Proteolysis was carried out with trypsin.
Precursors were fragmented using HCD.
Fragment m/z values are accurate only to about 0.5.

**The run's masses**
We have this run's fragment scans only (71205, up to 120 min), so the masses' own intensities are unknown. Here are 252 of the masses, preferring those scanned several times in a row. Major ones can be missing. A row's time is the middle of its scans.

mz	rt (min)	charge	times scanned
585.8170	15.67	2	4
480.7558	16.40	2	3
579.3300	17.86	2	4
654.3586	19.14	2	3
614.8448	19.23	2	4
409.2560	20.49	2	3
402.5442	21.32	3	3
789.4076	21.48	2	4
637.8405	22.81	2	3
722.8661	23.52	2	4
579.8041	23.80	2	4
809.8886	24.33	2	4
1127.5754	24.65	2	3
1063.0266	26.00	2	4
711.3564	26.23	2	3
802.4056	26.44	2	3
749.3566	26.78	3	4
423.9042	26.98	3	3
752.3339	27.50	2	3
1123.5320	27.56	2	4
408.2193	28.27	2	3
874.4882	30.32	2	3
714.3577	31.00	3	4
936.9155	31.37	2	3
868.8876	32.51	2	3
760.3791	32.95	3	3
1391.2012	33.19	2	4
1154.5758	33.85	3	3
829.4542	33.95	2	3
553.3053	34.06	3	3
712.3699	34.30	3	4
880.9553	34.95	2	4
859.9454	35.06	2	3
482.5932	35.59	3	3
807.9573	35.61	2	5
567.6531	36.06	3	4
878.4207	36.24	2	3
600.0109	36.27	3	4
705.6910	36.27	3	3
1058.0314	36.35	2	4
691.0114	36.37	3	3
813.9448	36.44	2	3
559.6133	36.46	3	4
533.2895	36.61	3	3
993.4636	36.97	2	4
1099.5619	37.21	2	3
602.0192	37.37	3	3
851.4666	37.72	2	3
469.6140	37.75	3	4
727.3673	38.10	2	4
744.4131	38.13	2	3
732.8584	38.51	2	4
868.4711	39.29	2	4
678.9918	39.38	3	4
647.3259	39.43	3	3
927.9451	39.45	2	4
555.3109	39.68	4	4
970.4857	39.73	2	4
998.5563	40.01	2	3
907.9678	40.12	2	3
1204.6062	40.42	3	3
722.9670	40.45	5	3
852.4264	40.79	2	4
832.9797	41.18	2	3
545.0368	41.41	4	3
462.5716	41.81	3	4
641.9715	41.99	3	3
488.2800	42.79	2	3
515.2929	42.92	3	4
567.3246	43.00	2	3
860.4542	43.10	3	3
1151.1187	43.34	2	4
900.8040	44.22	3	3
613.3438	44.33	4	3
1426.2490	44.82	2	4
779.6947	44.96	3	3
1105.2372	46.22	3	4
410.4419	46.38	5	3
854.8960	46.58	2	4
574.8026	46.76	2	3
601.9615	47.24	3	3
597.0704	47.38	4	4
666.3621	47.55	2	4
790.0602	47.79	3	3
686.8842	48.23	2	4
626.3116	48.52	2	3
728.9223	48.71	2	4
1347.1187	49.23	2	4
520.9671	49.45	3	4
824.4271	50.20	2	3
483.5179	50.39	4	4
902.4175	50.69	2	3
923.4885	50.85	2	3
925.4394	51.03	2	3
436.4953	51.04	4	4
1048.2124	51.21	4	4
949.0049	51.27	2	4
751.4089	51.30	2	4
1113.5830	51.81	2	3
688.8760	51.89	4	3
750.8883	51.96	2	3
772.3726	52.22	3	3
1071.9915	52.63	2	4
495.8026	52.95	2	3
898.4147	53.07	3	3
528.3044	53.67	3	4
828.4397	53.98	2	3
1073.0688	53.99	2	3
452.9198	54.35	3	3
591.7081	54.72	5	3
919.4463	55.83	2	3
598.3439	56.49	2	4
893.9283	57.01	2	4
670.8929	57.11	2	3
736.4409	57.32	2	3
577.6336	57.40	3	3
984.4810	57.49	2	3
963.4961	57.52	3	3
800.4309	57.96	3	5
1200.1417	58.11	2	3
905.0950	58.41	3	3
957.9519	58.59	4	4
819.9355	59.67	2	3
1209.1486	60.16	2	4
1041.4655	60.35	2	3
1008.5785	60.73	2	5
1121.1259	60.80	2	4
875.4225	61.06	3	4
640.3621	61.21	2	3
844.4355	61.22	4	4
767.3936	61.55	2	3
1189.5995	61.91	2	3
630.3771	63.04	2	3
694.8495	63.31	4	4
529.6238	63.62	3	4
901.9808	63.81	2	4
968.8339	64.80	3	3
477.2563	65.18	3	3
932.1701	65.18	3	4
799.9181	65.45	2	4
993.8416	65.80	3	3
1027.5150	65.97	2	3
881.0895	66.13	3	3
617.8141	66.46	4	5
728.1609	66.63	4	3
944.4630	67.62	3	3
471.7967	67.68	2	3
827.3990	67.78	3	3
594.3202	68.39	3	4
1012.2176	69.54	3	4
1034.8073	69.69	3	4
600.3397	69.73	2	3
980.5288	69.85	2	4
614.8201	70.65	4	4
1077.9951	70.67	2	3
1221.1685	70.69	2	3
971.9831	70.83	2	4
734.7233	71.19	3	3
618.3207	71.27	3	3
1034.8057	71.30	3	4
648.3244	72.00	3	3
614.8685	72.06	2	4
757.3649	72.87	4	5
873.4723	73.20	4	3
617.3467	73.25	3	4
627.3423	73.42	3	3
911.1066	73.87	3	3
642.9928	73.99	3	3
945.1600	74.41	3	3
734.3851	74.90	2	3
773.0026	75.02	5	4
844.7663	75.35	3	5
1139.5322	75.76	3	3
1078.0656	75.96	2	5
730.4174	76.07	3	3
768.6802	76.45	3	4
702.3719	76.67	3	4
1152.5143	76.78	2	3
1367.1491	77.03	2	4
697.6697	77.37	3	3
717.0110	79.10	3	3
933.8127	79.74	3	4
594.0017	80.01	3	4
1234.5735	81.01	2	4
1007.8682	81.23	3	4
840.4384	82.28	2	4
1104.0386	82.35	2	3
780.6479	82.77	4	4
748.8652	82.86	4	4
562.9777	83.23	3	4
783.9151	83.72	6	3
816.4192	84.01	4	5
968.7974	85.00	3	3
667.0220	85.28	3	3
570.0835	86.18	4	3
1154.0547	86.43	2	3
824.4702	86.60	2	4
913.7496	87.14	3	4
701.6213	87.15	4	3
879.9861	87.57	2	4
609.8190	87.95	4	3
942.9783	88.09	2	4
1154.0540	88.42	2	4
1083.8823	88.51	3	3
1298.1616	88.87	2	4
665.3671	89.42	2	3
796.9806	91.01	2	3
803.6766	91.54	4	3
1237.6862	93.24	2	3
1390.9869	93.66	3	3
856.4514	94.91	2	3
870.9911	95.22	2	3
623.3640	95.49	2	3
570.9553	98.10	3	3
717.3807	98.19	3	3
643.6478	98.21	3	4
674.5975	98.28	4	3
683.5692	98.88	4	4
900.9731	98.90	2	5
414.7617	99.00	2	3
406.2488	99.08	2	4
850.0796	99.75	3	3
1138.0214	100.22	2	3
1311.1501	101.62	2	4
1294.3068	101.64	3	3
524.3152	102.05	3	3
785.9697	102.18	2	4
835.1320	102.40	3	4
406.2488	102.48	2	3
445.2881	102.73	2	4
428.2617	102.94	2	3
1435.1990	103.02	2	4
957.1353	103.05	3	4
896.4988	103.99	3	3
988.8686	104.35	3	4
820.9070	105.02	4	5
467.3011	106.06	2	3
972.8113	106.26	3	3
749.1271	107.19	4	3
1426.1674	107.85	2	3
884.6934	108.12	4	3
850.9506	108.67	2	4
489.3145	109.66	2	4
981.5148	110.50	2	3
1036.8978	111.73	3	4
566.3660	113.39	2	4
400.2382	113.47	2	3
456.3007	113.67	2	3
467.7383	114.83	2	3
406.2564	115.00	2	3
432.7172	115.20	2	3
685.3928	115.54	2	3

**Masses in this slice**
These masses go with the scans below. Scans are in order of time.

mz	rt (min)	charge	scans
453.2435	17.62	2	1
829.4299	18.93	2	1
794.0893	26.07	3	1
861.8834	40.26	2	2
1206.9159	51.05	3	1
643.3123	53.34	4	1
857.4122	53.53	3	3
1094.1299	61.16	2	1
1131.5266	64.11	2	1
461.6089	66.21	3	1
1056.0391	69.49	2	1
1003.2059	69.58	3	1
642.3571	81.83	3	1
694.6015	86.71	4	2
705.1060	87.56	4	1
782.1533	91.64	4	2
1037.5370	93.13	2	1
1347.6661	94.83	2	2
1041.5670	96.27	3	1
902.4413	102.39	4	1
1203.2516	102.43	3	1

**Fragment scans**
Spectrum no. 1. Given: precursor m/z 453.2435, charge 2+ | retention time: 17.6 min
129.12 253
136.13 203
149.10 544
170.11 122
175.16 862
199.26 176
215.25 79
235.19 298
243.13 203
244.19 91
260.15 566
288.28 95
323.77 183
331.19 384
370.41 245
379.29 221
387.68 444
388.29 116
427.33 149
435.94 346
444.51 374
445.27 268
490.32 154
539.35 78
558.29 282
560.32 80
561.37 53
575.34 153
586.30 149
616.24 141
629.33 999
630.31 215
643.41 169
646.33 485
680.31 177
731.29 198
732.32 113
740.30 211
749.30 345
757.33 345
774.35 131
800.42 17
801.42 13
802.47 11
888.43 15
Labelled peaks:
175.16 y1+
260.15 b2+
646.33 y5+
387.68 y6++
331.19 b3+ or y2+
444.51 prec-H2O++
558.29 b5-NH3+ or y4-NH3+
243.13 b2-NH3+
731.29 b6+
323.77 y5++
575.34 y4+ or b5+
427.33 b4-NH3+
774.35 y6+
732.32 b6+ isotope
288.28 y4++
Peptide call: MQALMRR
ID confidence: firm
Not ruled out: none

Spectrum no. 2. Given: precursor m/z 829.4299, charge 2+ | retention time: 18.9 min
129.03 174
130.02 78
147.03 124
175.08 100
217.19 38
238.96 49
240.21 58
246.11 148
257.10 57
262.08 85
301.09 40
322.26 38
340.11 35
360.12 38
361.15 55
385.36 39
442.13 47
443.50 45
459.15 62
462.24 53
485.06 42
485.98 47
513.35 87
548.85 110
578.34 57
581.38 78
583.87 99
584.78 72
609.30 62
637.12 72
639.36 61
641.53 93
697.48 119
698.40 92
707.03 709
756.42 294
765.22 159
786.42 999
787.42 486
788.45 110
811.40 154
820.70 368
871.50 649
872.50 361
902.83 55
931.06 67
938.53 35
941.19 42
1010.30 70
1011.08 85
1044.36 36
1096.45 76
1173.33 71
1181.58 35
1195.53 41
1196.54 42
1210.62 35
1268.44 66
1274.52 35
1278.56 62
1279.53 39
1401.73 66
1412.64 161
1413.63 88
Labelled peaks:
707.03 b11++
820.70 prec-H2O++
756.42 b12++ or y12-H2O++
129.03 y1-H2O+
1412.64 b11+
765.22 y12++
246.11 y2+
147.03 y1+
1413.63 b11+ isotope
1401.73 y11+
609.30 y5+
240.21 b2-NH3+
257.10 b2+
361.15 y3+
462.24 y4+
238.96 b2-H2O+
442.13 b4+
1196.54 b9+
385.36 b3+
Peptide call: KQQGHRQWFTDVK
ID confidence: firm
Not ruled out: none

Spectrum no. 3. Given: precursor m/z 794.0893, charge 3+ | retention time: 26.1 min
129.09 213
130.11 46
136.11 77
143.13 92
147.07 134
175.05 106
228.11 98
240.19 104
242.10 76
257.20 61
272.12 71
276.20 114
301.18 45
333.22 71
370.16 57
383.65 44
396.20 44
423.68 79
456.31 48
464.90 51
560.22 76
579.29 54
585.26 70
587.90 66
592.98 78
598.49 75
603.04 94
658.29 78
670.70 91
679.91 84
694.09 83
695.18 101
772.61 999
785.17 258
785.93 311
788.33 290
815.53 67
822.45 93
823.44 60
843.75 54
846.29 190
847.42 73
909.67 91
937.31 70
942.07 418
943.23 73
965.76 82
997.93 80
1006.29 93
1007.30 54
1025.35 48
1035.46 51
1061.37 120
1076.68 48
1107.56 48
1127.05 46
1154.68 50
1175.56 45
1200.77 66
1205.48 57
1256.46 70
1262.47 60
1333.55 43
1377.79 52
Labelled peaks:
942.07 y17++
788.33 prec-H2O+++
129.09 y1-H2O+
846.29 y8+
147.07 y1+
1061.37 b20++ or y19-H2O++
603.04 y11++
822.45 b8+
1006.29 y18++
143.13 b2+
423.68 y8++
242.10 b3+
847.42 y8+ isotope
823.44 b8+ isotope
370.16 b4+
1205.48 y11+
1175.56 b11+
1333.55 y12+
Peptide call: AAVQKPVQPKQDDEPPSSAFIK
ID confidence: firm
Not ruled out: none

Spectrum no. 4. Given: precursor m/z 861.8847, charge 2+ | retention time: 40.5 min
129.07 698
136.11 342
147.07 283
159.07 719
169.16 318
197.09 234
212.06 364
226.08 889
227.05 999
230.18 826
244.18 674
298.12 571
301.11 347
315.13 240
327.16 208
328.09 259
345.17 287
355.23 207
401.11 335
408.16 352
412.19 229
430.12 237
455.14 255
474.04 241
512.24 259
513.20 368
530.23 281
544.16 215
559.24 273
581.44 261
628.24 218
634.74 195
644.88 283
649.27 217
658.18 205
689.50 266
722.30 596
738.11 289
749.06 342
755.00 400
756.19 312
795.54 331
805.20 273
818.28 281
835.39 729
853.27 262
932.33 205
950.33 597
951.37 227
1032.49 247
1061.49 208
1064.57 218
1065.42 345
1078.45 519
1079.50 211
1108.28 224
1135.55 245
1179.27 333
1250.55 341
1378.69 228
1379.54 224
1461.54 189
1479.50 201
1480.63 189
Labelled peaks:
227.05 y2-NH3+
226.08 y2-H2O+
835.39 b6+
244.18 y2+
950.33 b7+
722.30 b5+
298.12 b2-NH3+
1078.45 b8+
136.11 immonium Y
1250.55 b10+
345.17 y3+
818.28 b6-NH3+
559.24 b4+
328.09 y3-NH3+
455.14 y4-H2O+
1135.55 b9+
315.13 b2+
430.12 b3+
412.19 b3-H2O+
1378.69 b11+
951.37 b7+ isotope
1379.54 b11+ isotope
628.24 y6-NH3+
1079.50 b8+ isotope
327.16 y3-H2O+
1061.49 b8-NH3+
932.33 b7-H2O+
1479.50 b12+
1461.54 b12-H2O+
1480.63 b12+ isotope
Peptide call: WKDEYLDQGN(deam)QTQP
ID confidence: fair
Not ruled out: WKDEYLDQGNQ(deam)TQP [speculative]

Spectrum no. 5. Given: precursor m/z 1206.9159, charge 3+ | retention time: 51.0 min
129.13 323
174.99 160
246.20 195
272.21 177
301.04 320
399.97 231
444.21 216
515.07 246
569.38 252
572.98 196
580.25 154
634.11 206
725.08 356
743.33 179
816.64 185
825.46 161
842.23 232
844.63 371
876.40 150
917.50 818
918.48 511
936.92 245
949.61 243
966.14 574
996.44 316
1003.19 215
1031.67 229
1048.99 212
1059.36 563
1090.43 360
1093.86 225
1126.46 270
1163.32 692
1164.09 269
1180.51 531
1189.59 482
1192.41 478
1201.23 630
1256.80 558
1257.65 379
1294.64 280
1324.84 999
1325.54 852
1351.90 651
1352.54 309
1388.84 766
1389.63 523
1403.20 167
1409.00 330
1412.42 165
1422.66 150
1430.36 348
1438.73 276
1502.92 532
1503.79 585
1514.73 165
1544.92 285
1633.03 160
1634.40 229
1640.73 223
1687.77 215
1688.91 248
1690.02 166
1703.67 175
Labelled peaks:
1324.84 y25++
917.50 y9+
1388.84 y26++
1163.32 y22++
1502.92 y28++
918.48 y9+ isotope
1090.43 b20++
301.04 a3+
1438.73 y14+
515.07 b5+
842.23 b8+ or y8-H2O+
444.21 b4+
634.11 y12++
246.20 y2+
743.33 b7+
825.46 b8-NH3+
174.99 y1+
Peptide call: TLNDAVEVKHADNTLTFGPRDGYADGWAQAGTAR via the M+1 peak
ID confidence: speculative
Not ruled out: TLNDAVEVKHADN(deam)TLTFGPRDGYADGWAQAGTAR [speculative]; TLNDAVEVKHADNTLTFGPRDGYADGWAQ(deam)AGTAR [speculative]

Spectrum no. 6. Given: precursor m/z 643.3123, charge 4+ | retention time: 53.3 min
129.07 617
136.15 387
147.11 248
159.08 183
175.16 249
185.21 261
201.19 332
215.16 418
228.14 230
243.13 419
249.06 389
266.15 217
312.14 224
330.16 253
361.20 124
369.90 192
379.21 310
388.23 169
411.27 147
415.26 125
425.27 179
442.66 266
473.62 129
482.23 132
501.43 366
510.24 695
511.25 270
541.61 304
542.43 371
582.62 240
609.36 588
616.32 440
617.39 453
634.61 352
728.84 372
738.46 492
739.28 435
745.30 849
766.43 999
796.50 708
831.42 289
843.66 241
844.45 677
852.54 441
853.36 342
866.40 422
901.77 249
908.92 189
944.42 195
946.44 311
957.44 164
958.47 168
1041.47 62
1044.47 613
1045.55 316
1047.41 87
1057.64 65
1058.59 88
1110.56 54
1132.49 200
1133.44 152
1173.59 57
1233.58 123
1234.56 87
Labelled peaks:
796.50 y14++
510.24 b4+
129.07 y1-H2O+
609.36 b5+
738.46 b6+
617.39 y11++
866.40 b7+
946.44 y9+
379.21 b3+
831.42 y8+
511.25 b4+ isotope
147.11 y1+
266.15 b2+
1132.49 y10+
369.90 b6++
159.08 immonium W
1133.44 y10+ isotope
482.23 a4+
361.20 b3-H2O+
1233.58 y11+
1234.56 y11+ isotope
Peptide call: HQLMVEQLDNETWDAAADTVRK
ID confidence: firm
Not ruled out: none

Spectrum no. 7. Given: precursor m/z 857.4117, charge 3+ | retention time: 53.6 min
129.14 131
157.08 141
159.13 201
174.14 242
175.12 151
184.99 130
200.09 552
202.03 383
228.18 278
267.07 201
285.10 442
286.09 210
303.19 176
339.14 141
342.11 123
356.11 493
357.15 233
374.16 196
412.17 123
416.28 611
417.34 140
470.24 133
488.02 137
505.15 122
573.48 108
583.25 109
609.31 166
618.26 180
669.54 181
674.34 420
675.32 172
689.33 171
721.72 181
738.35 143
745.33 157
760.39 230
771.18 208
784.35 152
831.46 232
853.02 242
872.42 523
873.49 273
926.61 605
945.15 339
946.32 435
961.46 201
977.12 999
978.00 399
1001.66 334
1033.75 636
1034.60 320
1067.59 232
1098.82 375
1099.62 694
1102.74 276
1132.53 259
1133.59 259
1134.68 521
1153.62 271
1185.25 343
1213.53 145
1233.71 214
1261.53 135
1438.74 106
The same neutral mass as scan 6, at another charge and at about the same time. Shared peaks include that scan's b5+, b6+, y8+, y9+, y10+ and y11+.
Labelled peaks:
977.12 b17++
416.28 y8++
1134.68 b20++
285.10 y2-H2O+
946.32 y9+
1132.53 y10+
853.02 y15++
831.46 y8+
760.39 y7+
1233.71 y11+
159.13 immonium W
961.46 b8-H2O+
669.54 b11++
618.26 y5+
303.19 y2+
689.33 y6+
609.31 b5+
738.35 b6+
129.14 y1-H2O+
412.17 y11+++
1438.74 b12+
Peptide call: HQLMVEQLDNETWDAAADTVRK
ID confidence: firm
Not ruled out: none

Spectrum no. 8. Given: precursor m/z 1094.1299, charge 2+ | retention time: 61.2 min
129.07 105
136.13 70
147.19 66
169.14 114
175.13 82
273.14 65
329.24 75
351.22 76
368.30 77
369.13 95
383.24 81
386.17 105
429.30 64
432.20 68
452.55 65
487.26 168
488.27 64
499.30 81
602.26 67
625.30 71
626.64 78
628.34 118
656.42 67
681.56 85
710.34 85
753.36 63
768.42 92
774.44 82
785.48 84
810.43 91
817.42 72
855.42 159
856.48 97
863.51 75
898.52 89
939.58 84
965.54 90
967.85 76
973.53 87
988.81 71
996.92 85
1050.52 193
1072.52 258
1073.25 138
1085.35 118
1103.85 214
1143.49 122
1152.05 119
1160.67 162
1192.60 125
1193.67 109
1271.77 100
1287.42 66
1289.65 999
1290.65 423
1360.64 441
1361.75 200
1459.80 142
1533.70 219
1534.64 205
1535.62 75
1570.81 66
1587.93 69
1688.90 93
Labelled peaks:
1289.65 y13+
1360.64 y14+
1290.65 y13+ isotope
1361.75 y14+ isotope
1459.80 y15+
1192.60 y12+
1085.35 prec-H2O++
1193.67 y12+ isotope
386.17 b3+
129.07 y1-H2O+
369.13 b3-NH3+
1688.90 y17+
810.43 b7-NH3+
898.52 b8+
710.34 b6-H2O+
785.48 y16-H2O++
939.58 y9+
499.30 b4+
368.30 b3-H2O+
1587.93 y16+
432.20 y4+
147.19 y1+
1570.81 y16-NH3+
273.14 b2+
Peptide call: K(carb)TLLTQVAPPGVTAHVVDVAK
ID confidence: good
Not ruled out: none

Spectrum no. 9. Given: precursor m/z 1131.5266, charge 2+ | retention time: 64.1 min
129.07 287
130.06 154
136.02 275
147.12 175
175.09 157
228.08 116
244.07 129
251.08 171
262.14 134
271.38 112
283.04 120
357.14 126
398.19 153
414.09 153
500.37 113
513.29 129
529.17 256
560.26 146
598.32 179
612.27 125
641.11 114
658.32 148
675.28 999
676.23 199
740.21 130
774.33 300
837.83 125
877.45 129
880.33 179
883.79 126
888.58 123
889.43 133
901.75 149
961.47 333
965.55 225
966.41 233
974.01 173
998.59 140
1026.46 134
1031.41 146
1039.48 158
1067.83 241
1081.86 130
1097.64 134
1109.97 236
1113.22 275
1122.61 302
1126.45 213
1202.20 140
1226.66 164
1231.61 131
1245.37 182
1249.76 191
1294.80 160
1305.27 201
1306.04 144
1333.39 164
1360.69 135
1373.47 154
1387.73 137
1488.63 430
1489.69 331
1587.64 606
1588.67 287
Labelled peaks:
675.28 y6+
1587.64 b14+
1488.63 b13+
961.47 a8+
1489.69 b13+ isotope
1122.61 prec-H2O++
774.33 y7+
129.07 y1-H2O+
1588.67 b14+ isotope
676.23 y6+ isotope
147.12 y1+
1373.47 b12+
658.32 y6-NH3+
560.26 y5-H2O+
1031.41 y10+
262.14 y2+
889.43 y8+
1231.61 b10+
244.07 y2-H2O+
Peptide call: (ac)-TTSWSDRLQNAADVPANMDK
ID confidence: good
Not ruled out: none

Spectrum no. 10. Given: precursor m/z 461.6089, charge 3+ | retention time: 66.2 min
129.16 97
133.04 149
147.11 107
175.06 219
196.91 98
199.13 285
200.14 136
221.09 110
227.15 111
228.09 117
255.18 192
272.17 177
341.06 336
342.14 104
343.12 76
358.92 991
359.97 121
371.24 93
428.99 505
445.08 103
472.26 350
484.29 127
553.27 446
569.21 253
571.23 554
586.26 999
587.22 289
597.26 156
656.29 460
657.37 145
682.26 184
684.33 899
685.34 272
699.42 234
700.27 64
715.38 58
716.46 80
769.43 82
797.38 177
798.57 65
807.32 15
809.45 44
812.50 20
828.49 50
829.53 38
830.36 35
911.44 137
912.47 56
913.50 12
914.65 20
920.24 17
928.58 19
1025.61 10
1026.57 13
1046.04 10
Labelled peaks:
586.26 y5+
684.33 b6+
571.23 b5+
553.27 b5-H2O+
472.26 y4+
587.22 y5+ isotope
685.34 b6+ isotope
569.21 y5-NH3+
699.42 y6+
175.06 y1+
255.18 y2-NH3+ or b2-NH3+
272.17 y2+ or b2+
797.38 b7+
911.44 b8+
484.29 b4+
371.24 b3+
798.57 b7+ isotope
700.27 y6+ isotope
912.47 b8+ isotope
812.50 y7+
Peptide call: RDVLSLLNLSPR
ID confidence: firm
Not ruled out: none

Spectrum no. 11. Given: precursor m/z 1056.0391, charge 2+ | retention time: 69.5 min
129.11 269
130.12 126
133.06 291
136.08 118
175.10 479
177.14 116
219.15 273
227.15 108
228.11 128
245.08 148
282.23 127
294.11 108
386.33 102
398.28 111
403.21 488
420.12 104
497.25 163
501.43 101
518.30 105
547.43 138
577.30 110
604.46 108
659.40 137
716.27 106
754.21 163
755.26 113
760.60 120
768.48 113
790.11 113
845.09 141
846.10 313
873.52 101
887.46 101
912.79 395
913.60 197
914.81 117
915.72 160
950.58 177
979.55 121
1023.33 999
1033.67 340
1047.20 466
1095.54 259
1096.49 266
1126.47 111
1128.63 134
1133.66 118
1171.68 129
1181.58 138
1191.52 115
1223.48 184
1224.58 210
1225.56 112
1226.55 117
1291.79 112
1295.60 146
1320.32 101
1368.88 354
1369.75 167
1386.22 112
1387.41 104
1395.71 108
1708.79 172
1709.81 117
Labelled peaks:
403.21 y3+
175.10 y1+
1047.20 prec-H2O++
1033.67 b9+
846.10 y14++
1708.79 b15+
659.40 b6-NH3+
1709.81 b15+ isotope
1191.52 y10+
577.30 b5+
1395.71 b12+
716.27 y6+
518.30 y4+
Peptide call: YAGERVMLLFTNPTDVER
ID confidence: good
Not ruled out: none

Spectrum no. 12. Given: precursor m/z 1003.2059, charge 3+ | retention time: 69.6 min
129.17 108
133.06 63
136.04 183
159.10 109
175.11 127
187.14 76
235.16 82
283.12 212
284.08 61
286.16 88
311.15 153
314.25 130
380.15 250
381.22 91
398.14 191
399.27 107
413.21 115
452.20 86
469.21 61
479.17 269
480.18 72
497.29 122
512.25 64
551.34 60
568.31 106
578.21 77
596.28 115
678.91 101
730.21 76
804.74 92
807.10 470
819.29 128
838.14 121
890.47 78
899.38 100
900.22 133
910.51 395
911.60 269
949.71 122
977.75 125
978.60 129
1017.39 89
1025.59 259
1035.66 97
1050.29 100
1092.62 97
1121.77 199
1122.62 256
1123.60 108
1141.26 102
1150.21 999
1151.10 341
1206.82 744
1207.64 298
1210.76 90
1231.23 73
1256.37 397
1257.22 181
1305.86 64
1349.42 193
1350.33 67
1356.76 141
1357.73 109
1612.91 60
Labelled peaks:
1150.21 y21++
1206.82 y22++
807.10 y14++
1256.37 y23++
910.51 y8+
479.17 b4-H2O+
911.60 y8+ isotope
1025.59 y9+
1122.62 y10+
380.15 b3-H2O+
283.12 a2+
1121.77 y20++
1349.42 y25++
398.14 b3+
136.04 immonium Y
311.15 b2+
1356.76 y12+
175.11 y1+
497.29 b4+
838.14 y23+++
596.28 b5+
1357.73 y12+ isotope
1123.60 y10+ isotope
568.31 a5+
1141.26 y21-H2O++
678.91 y12++
1035.66 y18++
804.74 y22+++
381.22 b3-H2O+ isotope
286.16 y2-H2O+
578.21 b5-H2O+
480.18 b4-H2O+ isotope
1305.86 y24++
469.21 a4+
551.34 b15+++
1612.91 y14+
Peptide call: YFSVVIGGDDVQN(deam)KKPHPDPLLLVAER
ID confidence: fair
Not ruled out: YFSVVIGGDDVQ(deam)NKKPHPDPLLLVAER [speculative]

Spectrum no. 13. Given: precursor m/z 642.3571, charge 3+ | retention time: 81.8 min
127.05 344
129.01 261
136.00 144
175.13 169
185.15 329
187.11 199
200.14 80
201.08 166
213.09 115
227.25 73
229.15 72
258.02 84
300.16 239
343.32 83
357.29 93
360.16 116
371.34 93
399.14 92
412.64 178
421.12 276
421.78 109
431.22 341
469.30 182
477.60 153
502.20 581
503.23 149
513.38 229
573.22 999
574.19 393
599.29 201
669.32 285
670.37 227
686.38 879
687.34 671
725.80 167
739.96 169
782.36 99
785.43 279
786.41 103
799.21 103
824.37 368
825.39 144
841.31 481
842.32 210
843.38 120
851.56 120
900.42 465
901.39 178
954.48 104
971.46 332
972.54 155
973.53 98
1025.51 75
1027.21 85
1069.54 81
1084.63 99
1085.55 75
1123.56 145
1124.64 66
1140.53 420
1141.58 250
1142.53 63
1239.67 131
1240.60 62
Labelled peaks: -
Peptide call: no reliable match

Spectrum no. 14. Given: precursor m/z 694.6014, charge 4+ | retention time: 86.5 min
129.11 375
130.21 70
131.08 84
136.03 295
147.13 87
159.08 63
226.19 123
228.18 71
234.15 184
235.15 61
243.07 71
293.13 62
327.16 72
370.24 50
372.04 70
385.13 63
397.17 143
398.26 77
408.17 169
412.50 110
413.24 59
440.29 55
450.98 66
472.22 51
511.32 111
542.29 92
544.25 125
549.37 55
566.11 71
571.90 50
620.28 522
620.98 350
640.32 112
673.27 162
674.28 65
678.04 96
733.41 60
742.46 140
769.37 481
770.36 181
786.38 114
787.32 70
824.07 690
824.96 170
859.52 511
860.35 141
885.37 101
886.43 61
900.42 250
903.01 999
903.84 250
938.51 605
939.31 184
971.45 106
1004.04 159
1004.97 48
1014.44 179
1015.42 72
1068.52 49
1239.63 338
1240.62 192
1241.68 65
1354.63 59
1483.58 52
Labelled peaks:
903.01 y15++
824.07 y13++
938.51 y16++
620.28 y10++
859.52 y14++
769.37 b7+
129.11 y1-H2O+
1239.63 y10+
136.03 immonium Y
900.42 b8+
1240.62 y10+ isotope
234.15 y2+
770.36 b7+ isotope
1014.44 y8+
673.27 y5+
1004.04 y17++
397.17 y3+
742.46 y12++
544.25 y4+
786.38 y6+
640.32 b6+
511.32 b5+
971.45 b9+
885.37 y7+
678.04 y11++
147.13 y1+
398.26 b4+
1015.42 y8+ isotope
228.18 b2+
787.32 y6+ isotope
450.98 b8++
674.28 y5+ isotope
886.43 y7+ isotope
733.41 y12-H2O++
1354.63 y11+
1483.58 y12+
370.24 a4+
571.90 y9++
1068.52 y18++
Peptide call: VKGLIEEMASAYEDPKEVIEFYSK
ID confidence: firm
Not ruled out: none

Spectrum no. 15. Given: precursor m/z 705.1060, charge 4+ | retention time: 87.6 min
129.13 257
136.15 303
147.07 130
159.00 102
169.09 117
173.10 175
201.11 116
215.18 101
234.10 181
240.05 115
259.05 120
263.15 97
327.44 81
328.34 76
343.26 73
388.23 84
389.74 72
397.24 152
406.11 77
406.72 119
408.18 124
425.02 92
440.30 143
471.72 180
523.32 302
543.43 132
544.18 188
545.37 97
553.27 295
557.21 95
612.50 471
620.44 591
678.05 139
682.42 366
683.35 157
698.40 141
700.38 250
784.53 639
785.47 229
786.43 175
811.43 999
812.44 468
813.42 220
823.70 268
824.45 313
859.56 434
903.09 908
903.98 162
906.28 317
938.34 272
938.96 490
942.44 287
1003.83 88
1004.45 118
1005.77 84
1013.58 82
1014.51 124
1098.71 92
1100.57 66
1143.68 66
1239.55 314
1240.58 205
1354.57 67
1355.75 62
Relative to scan 14, this peptide measures about 42.02 Da heavier. Recurring here: scan 14's y10+, y10++, y11+, y13++, y14++, y15++, y16++ and y17++. Moved by the same mass: that scan's b4+ to 440.30, b5+ to 553.27, b6+ to 682.42, b7+ to 811.43, b8+ to 942.44.
Labelled peaks:
811.43 b7+
903.09 y15++
620.44 y10++
812.44 b7+ isotope
859.56 y14++
682.42 b6+
1239.55 y10+
136.15 immonium Y
553.27 b5+
942.44 b8+
938.34 y16++
823.70 y13++
129.13 y1-H2O+
1240.58 y10+ isotope
544.18 y4+
234.10 y2+
471.72 b8++
683.35 b6+ isotope
397.24 y3+
440.30 b4+
678.05 y11++ or b18+++
147.07 y1+
1014.51 y8+
406.72 b7++
1004.45 y17++
1013.58 b9+
1354.57 y11+
1100.57 b10+
1143.68 a11+
1355.75 y11+ isotope
Peptide call: (ac)-VKGLIEEMASAYEDPKEVIEFYSK
ID confidence: fair
Not ruled out: none

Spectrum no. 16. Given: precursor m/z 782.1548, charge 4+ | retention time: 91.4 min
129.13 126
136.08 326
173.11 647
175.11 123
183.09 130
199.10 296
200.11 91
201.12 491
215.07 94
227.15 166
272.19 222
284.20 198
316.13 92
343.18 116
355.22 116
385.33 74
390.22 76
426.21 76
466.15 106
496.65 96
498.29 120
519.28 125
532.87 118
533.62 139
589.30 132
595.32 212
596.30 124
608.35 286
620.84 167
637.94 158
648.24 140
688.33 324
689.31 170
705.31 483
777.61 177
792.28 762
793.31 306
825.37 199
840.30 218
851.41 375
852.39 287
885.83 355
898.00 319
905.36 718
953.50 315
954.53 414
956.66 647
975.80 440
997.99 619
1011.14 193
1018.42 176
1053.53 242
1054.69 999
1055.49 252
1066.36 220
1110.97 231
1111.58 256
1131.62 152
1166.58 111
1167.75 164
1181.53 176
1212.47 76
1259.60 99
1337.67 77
Labelled peaks:
1054.69 b20++
792.28 y7+
905.36 y8+
173.11 a2+
997.99 b19++
201.12 b2+
705.31 y6+
975.80 y27+++
885.83 y24+++
688.33 y6-NH3+
793.31 y7+ isotope
1111.58 b21++
272.19 b3+
777.61 prec-H2O++++
1018.42 y9+
689.31 y6-NH3+ isotope
1167.75 b22++
1131.62 y10+
648.24 y5+
183.09 b2-H2O+
519.28 y4+
175.11 y1+
532.87 b15+++
343.18 b4+
1259.60 y11+
390.22 y3+
Peptide call: SLAAQLDAAFRQGEHTGIQLILSGEESQR
ID confidence: firm
Not ruled out: none

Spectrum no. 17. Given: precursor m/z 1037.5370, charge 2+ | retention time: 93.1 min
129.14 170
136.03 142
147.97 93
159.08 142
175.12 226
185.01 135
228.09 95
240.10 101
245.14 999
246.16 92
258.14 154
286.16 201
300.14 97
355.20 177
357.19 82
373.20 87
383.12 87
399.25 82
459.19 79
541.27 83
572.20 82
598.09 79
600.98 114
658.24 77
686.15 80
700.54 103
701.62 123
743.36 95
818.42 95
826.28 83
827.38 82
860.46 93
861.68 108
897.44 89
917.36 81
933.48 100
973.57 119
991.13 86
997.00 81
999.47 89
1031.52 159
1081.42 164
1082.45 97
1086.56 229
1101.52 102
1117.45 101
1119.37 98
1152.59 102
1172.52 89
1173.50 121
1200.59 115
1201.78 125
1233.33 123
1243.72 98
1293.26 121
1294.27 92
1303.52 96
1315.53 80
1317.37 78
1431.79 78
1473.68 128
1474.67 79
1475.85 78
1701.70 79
Labelled peaks:
245.14 y2+
1086.56 b9+
286.16 b2+
355.20 y3-H2O+
258.14 a2+
159.08 immonium W
1473.68 b14+
973.57 b8+
1200.59 b11+
600.98 b11++ or y5+
1101.52 y11+
743.36 y7+
860.46 b7+
147.97 y1+
373.20 y3+
399.25 b3+
1474.67 b14+ isotope
1701.70 b16+
Peptide call: VWIFKGEILGGMAAVEQPE
ID confidence: firm
Not ruled out: none

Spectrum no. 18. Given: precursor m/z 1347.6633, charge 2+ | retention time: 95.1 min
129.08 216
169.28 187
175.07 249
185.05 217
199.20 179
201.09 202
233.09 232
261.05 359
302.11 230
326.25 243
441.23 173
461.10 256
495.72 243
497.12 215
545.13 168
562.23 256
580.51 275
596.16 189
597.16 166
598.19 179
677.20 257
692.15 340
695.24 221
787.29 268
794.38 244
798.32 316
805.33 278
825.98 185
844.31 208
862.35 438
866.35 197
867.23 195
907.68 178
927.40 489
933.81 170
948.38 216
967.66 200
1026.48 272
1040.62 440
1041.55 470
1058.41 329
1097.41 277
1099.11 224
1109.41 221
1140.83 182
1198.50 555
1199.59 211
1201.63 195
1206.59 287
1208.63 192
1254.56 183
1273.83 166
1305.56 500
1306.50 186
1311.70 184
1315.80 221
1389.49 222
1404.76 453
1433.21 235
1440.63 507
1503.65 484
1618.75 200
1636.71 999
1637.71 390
Labelled peaks:
1636.71 y15+
1198.50 y11+
1440.63 y13+
927.40 y8+
862.35 b8+
1637.71 y15+ isotope
261.05 b2+
1058.41 b10+
798.32 y7+
805.33 b7+
1097.41 y10+
1026.48 y9+
787.29 b7-H2O+
677.20 b6+
461.10 b4+
562.23 b5+
233.09 y2+ or a2+
1199.59 y11+ isotope
844.31 b8-H2O+
1618.75 y15-H2O+
1208.63 y23-H2O++
1311.70 y12+
1254.56 b12+
Peptide call: FLAETDQGPVPVEITAVEDDHVVVD
ID confidence: firm
Not ruled out: none

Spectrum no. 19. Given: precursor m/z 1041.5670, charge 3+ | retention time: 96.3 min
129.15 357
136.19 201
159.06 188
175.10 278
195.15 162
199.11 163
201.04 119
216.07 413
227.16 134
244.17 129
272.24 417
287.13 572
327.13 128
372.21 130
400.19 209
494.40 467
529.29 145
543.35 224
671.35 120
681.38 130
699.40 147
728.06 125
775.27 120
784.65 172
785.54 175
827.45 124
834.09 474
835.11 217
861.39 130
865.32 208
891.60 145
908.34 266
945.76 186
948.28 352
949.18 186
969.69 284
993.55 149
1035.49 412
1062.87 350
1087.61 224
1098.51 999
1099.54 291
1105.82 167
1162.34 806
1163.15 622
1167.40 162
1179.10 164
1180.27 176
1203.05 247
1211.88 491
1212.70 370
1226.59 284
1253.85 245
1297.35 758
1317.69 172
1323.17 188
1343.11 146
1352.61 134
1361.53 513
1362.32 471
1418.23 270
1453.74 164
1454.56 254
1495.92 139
Labelled peaks:
287.13 b3+
272.24 y4++
216.07 b2+
1035.49 prec-H2O+++
1226.59 b12+
175.10 y1+
1454.56 y27++
543.35 y4+
400.19 b4+
785.54 y14++
199.11 b2-NH3+
699.40 b7+
529.29 b5+
372.21 a4+
681.38 b7-H2O+
728.06 b14++
671.35 a7+ or y18+++
Peptide call: SQAIEGLVKANDIDVPSALIDSEVDVLRR
ID confidence: good
Not ruled out: none

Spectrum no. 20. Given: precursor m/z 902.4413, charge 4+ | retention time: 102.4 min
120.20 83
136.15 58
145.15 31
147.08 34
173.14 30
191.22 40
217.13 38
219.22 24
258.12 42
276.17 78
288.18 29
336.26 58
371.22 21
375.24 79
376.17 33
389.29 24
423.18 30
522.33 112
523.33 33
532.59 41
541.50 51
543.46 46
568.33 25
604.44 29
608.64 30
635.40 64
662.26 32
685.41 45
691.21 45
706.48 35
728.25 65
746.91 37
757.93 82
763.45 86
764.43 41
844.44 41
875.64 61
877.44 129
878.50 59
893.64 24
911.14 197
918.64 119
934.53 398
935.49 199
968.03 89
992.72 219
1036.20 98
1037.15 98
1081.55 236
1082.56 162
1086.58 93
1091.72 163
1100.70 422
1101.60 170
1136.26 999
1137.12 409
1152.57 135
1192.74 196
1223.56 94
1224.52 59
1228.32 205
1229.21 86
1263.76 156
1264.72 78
Labelled peaks:
1136.26 b19++
1100.70 b18++
934.53 y9+
1081.55 y10+
992.72 b16++
1228.32 b21++
935.49 y9+ isotope
911.14 b15++ or b24+++
1192.74 b20++
1091.72 b18-H2O++
1082.56 y10+ isotope
1263.76 b22++
1152.57 y11+
877.44 y8+
522.33 y4+
1036.20 b17++
1223.56 y12+
1086.58 b9+
968.03 b26+++
763.45 y7+
120.20 immonium F
757.93 b19+++
375.24 y3+
276.17 y2+
635.40 y5+
875.64 b14++
878.50 y8+ isotope
1224.52 y12+ isotope
136.15 immonium Y
336.26 b3+
258.12 y2-H2O+
844.44 b7+
764.43 y7+ isotope
746.91 b12++
706.48 y6+
147.08 y1+
523.33 y4+ isotope
423.18 b4+
568.33 b5-H2O+
Peptide call: VVHSYEELEENYTRAYSEALAAFGNGALFVEK
ID confidence: firm
Not ruled out: none

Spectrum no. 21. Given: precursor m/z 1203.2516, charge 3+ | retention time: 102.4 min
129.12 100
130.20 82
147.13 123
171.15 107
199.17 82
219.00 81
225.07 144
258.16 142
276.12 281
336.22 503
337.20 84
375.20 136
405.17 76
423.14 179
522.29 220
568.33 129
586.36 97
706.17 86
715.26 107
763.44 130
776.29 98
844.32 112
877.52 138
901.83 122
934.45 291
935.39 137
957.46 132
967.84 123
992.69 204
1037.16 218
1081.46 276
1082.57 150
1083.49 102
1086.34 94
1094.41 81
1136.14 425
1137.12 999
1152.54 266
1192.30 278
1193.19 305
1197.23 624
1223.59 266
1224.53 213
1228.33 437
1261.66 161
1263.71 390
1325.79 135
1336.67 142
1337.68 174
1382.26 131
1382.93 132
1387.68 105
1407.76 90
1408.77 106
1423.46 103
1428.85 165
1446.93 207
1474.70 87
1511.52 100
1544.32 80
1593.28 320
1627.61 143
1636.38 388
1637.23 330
Labelled peaks:
1137.12 y30+++
336.22 b3+
1228.33 b21++
1136.14 b19++
1263.71 b22++
1636.38 y29++
934.45 y9+
276.12 y2+
1081.46 y10+
1152.54 y11+
1223.59 y12+
522.29 y4+
1224.53 y12+ isotope
1446.93 y26++
992.69 b16++
423.14 b4+ or b7++
1082.57 y10+ isotope
258.16 y2-H2O+
1336.67 y13+
877.52 y8+
935.39 y9+ isotope
375.20 y3+
1325.79 y24++
957.46 b8+
1382.26 y25++
763.44 y7+
568.33 b5-H2O+
967.84 b26+++
147.13 y1+
844.32 b7+
715.26 b6+
171.15 a2+
1511.52 y27++
129.12 y1-H2O+
586.36 b5+
1086.34 b9+
1407.76 y14+
199.17 b2+
405.17 b4-H2O+
Peptide call: VVHSYEELEENYTRAYSEALAAFGNGALFVEK via the M+1 peak
ID confidence: fair
Not ruled out: VVHSYEELEEN(deam)YTRAYSEALAAFGNGALFVEK [speculative]

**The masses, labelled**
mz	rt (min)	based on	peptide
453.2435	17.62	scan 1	MQALMRR
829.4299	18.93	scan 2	KQQGHRQWFTDVK
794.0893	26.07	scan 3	AAVQKPVQPKQDDEPPSSAFIK
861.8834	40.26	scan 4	WKDEYLDQGN(deam)QTQP (site uncertain)
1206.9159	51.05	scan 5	TLNDAVEVKHADNTLTFGPRDGYADGWAQAGTAR via the M+1 peak (only a guess)
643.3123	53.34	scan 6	HQLMVEQLDNETWDAAADTVRK
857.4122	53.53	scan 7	HQLMVEQLDNETWDAAADTVRK
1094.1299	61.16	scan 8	K(carb)TLLTQVAPPGVTAHVVDVAK
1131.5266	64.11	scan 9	(ac)-TTSWSDRLQNAADVPANMDK
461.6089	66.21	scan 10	RDVLSLLNLSPR
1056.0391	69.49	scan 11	YAGERVMLLFTNPTDVER
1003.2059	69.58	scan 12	YFSVVIGGDDVQN(deam)KKPHPDPLLLVAER (site uncertain)
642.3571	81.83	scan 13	unknown
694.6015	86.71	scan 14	VKGLIEEMASAYEDPKEVIEFYSK
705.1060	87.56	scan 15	(ac)-VKGLIEEMASAYEDPKEVIEFYSK (uncertain)
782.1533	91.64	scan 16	SLAAQLDAAFRQGEHTGIQLILSGEESQR
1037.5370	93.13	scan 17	VWIFKGEILGGMAAVEQPE
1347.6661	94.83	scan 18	FLAETDQGPVPVEITAVEDDHVVVD
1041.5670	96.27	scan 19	SQAIEGLVKANDIDVPSALIDSEVDVLRR
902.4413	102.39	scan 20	VVHSYEELEENYTRAYSEALAAFGNGALFVEK
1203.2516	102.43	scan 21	VVHSYEELEENYTRAYSEALAAFGNGALFVEK via the M+1 peak (modification uncertain)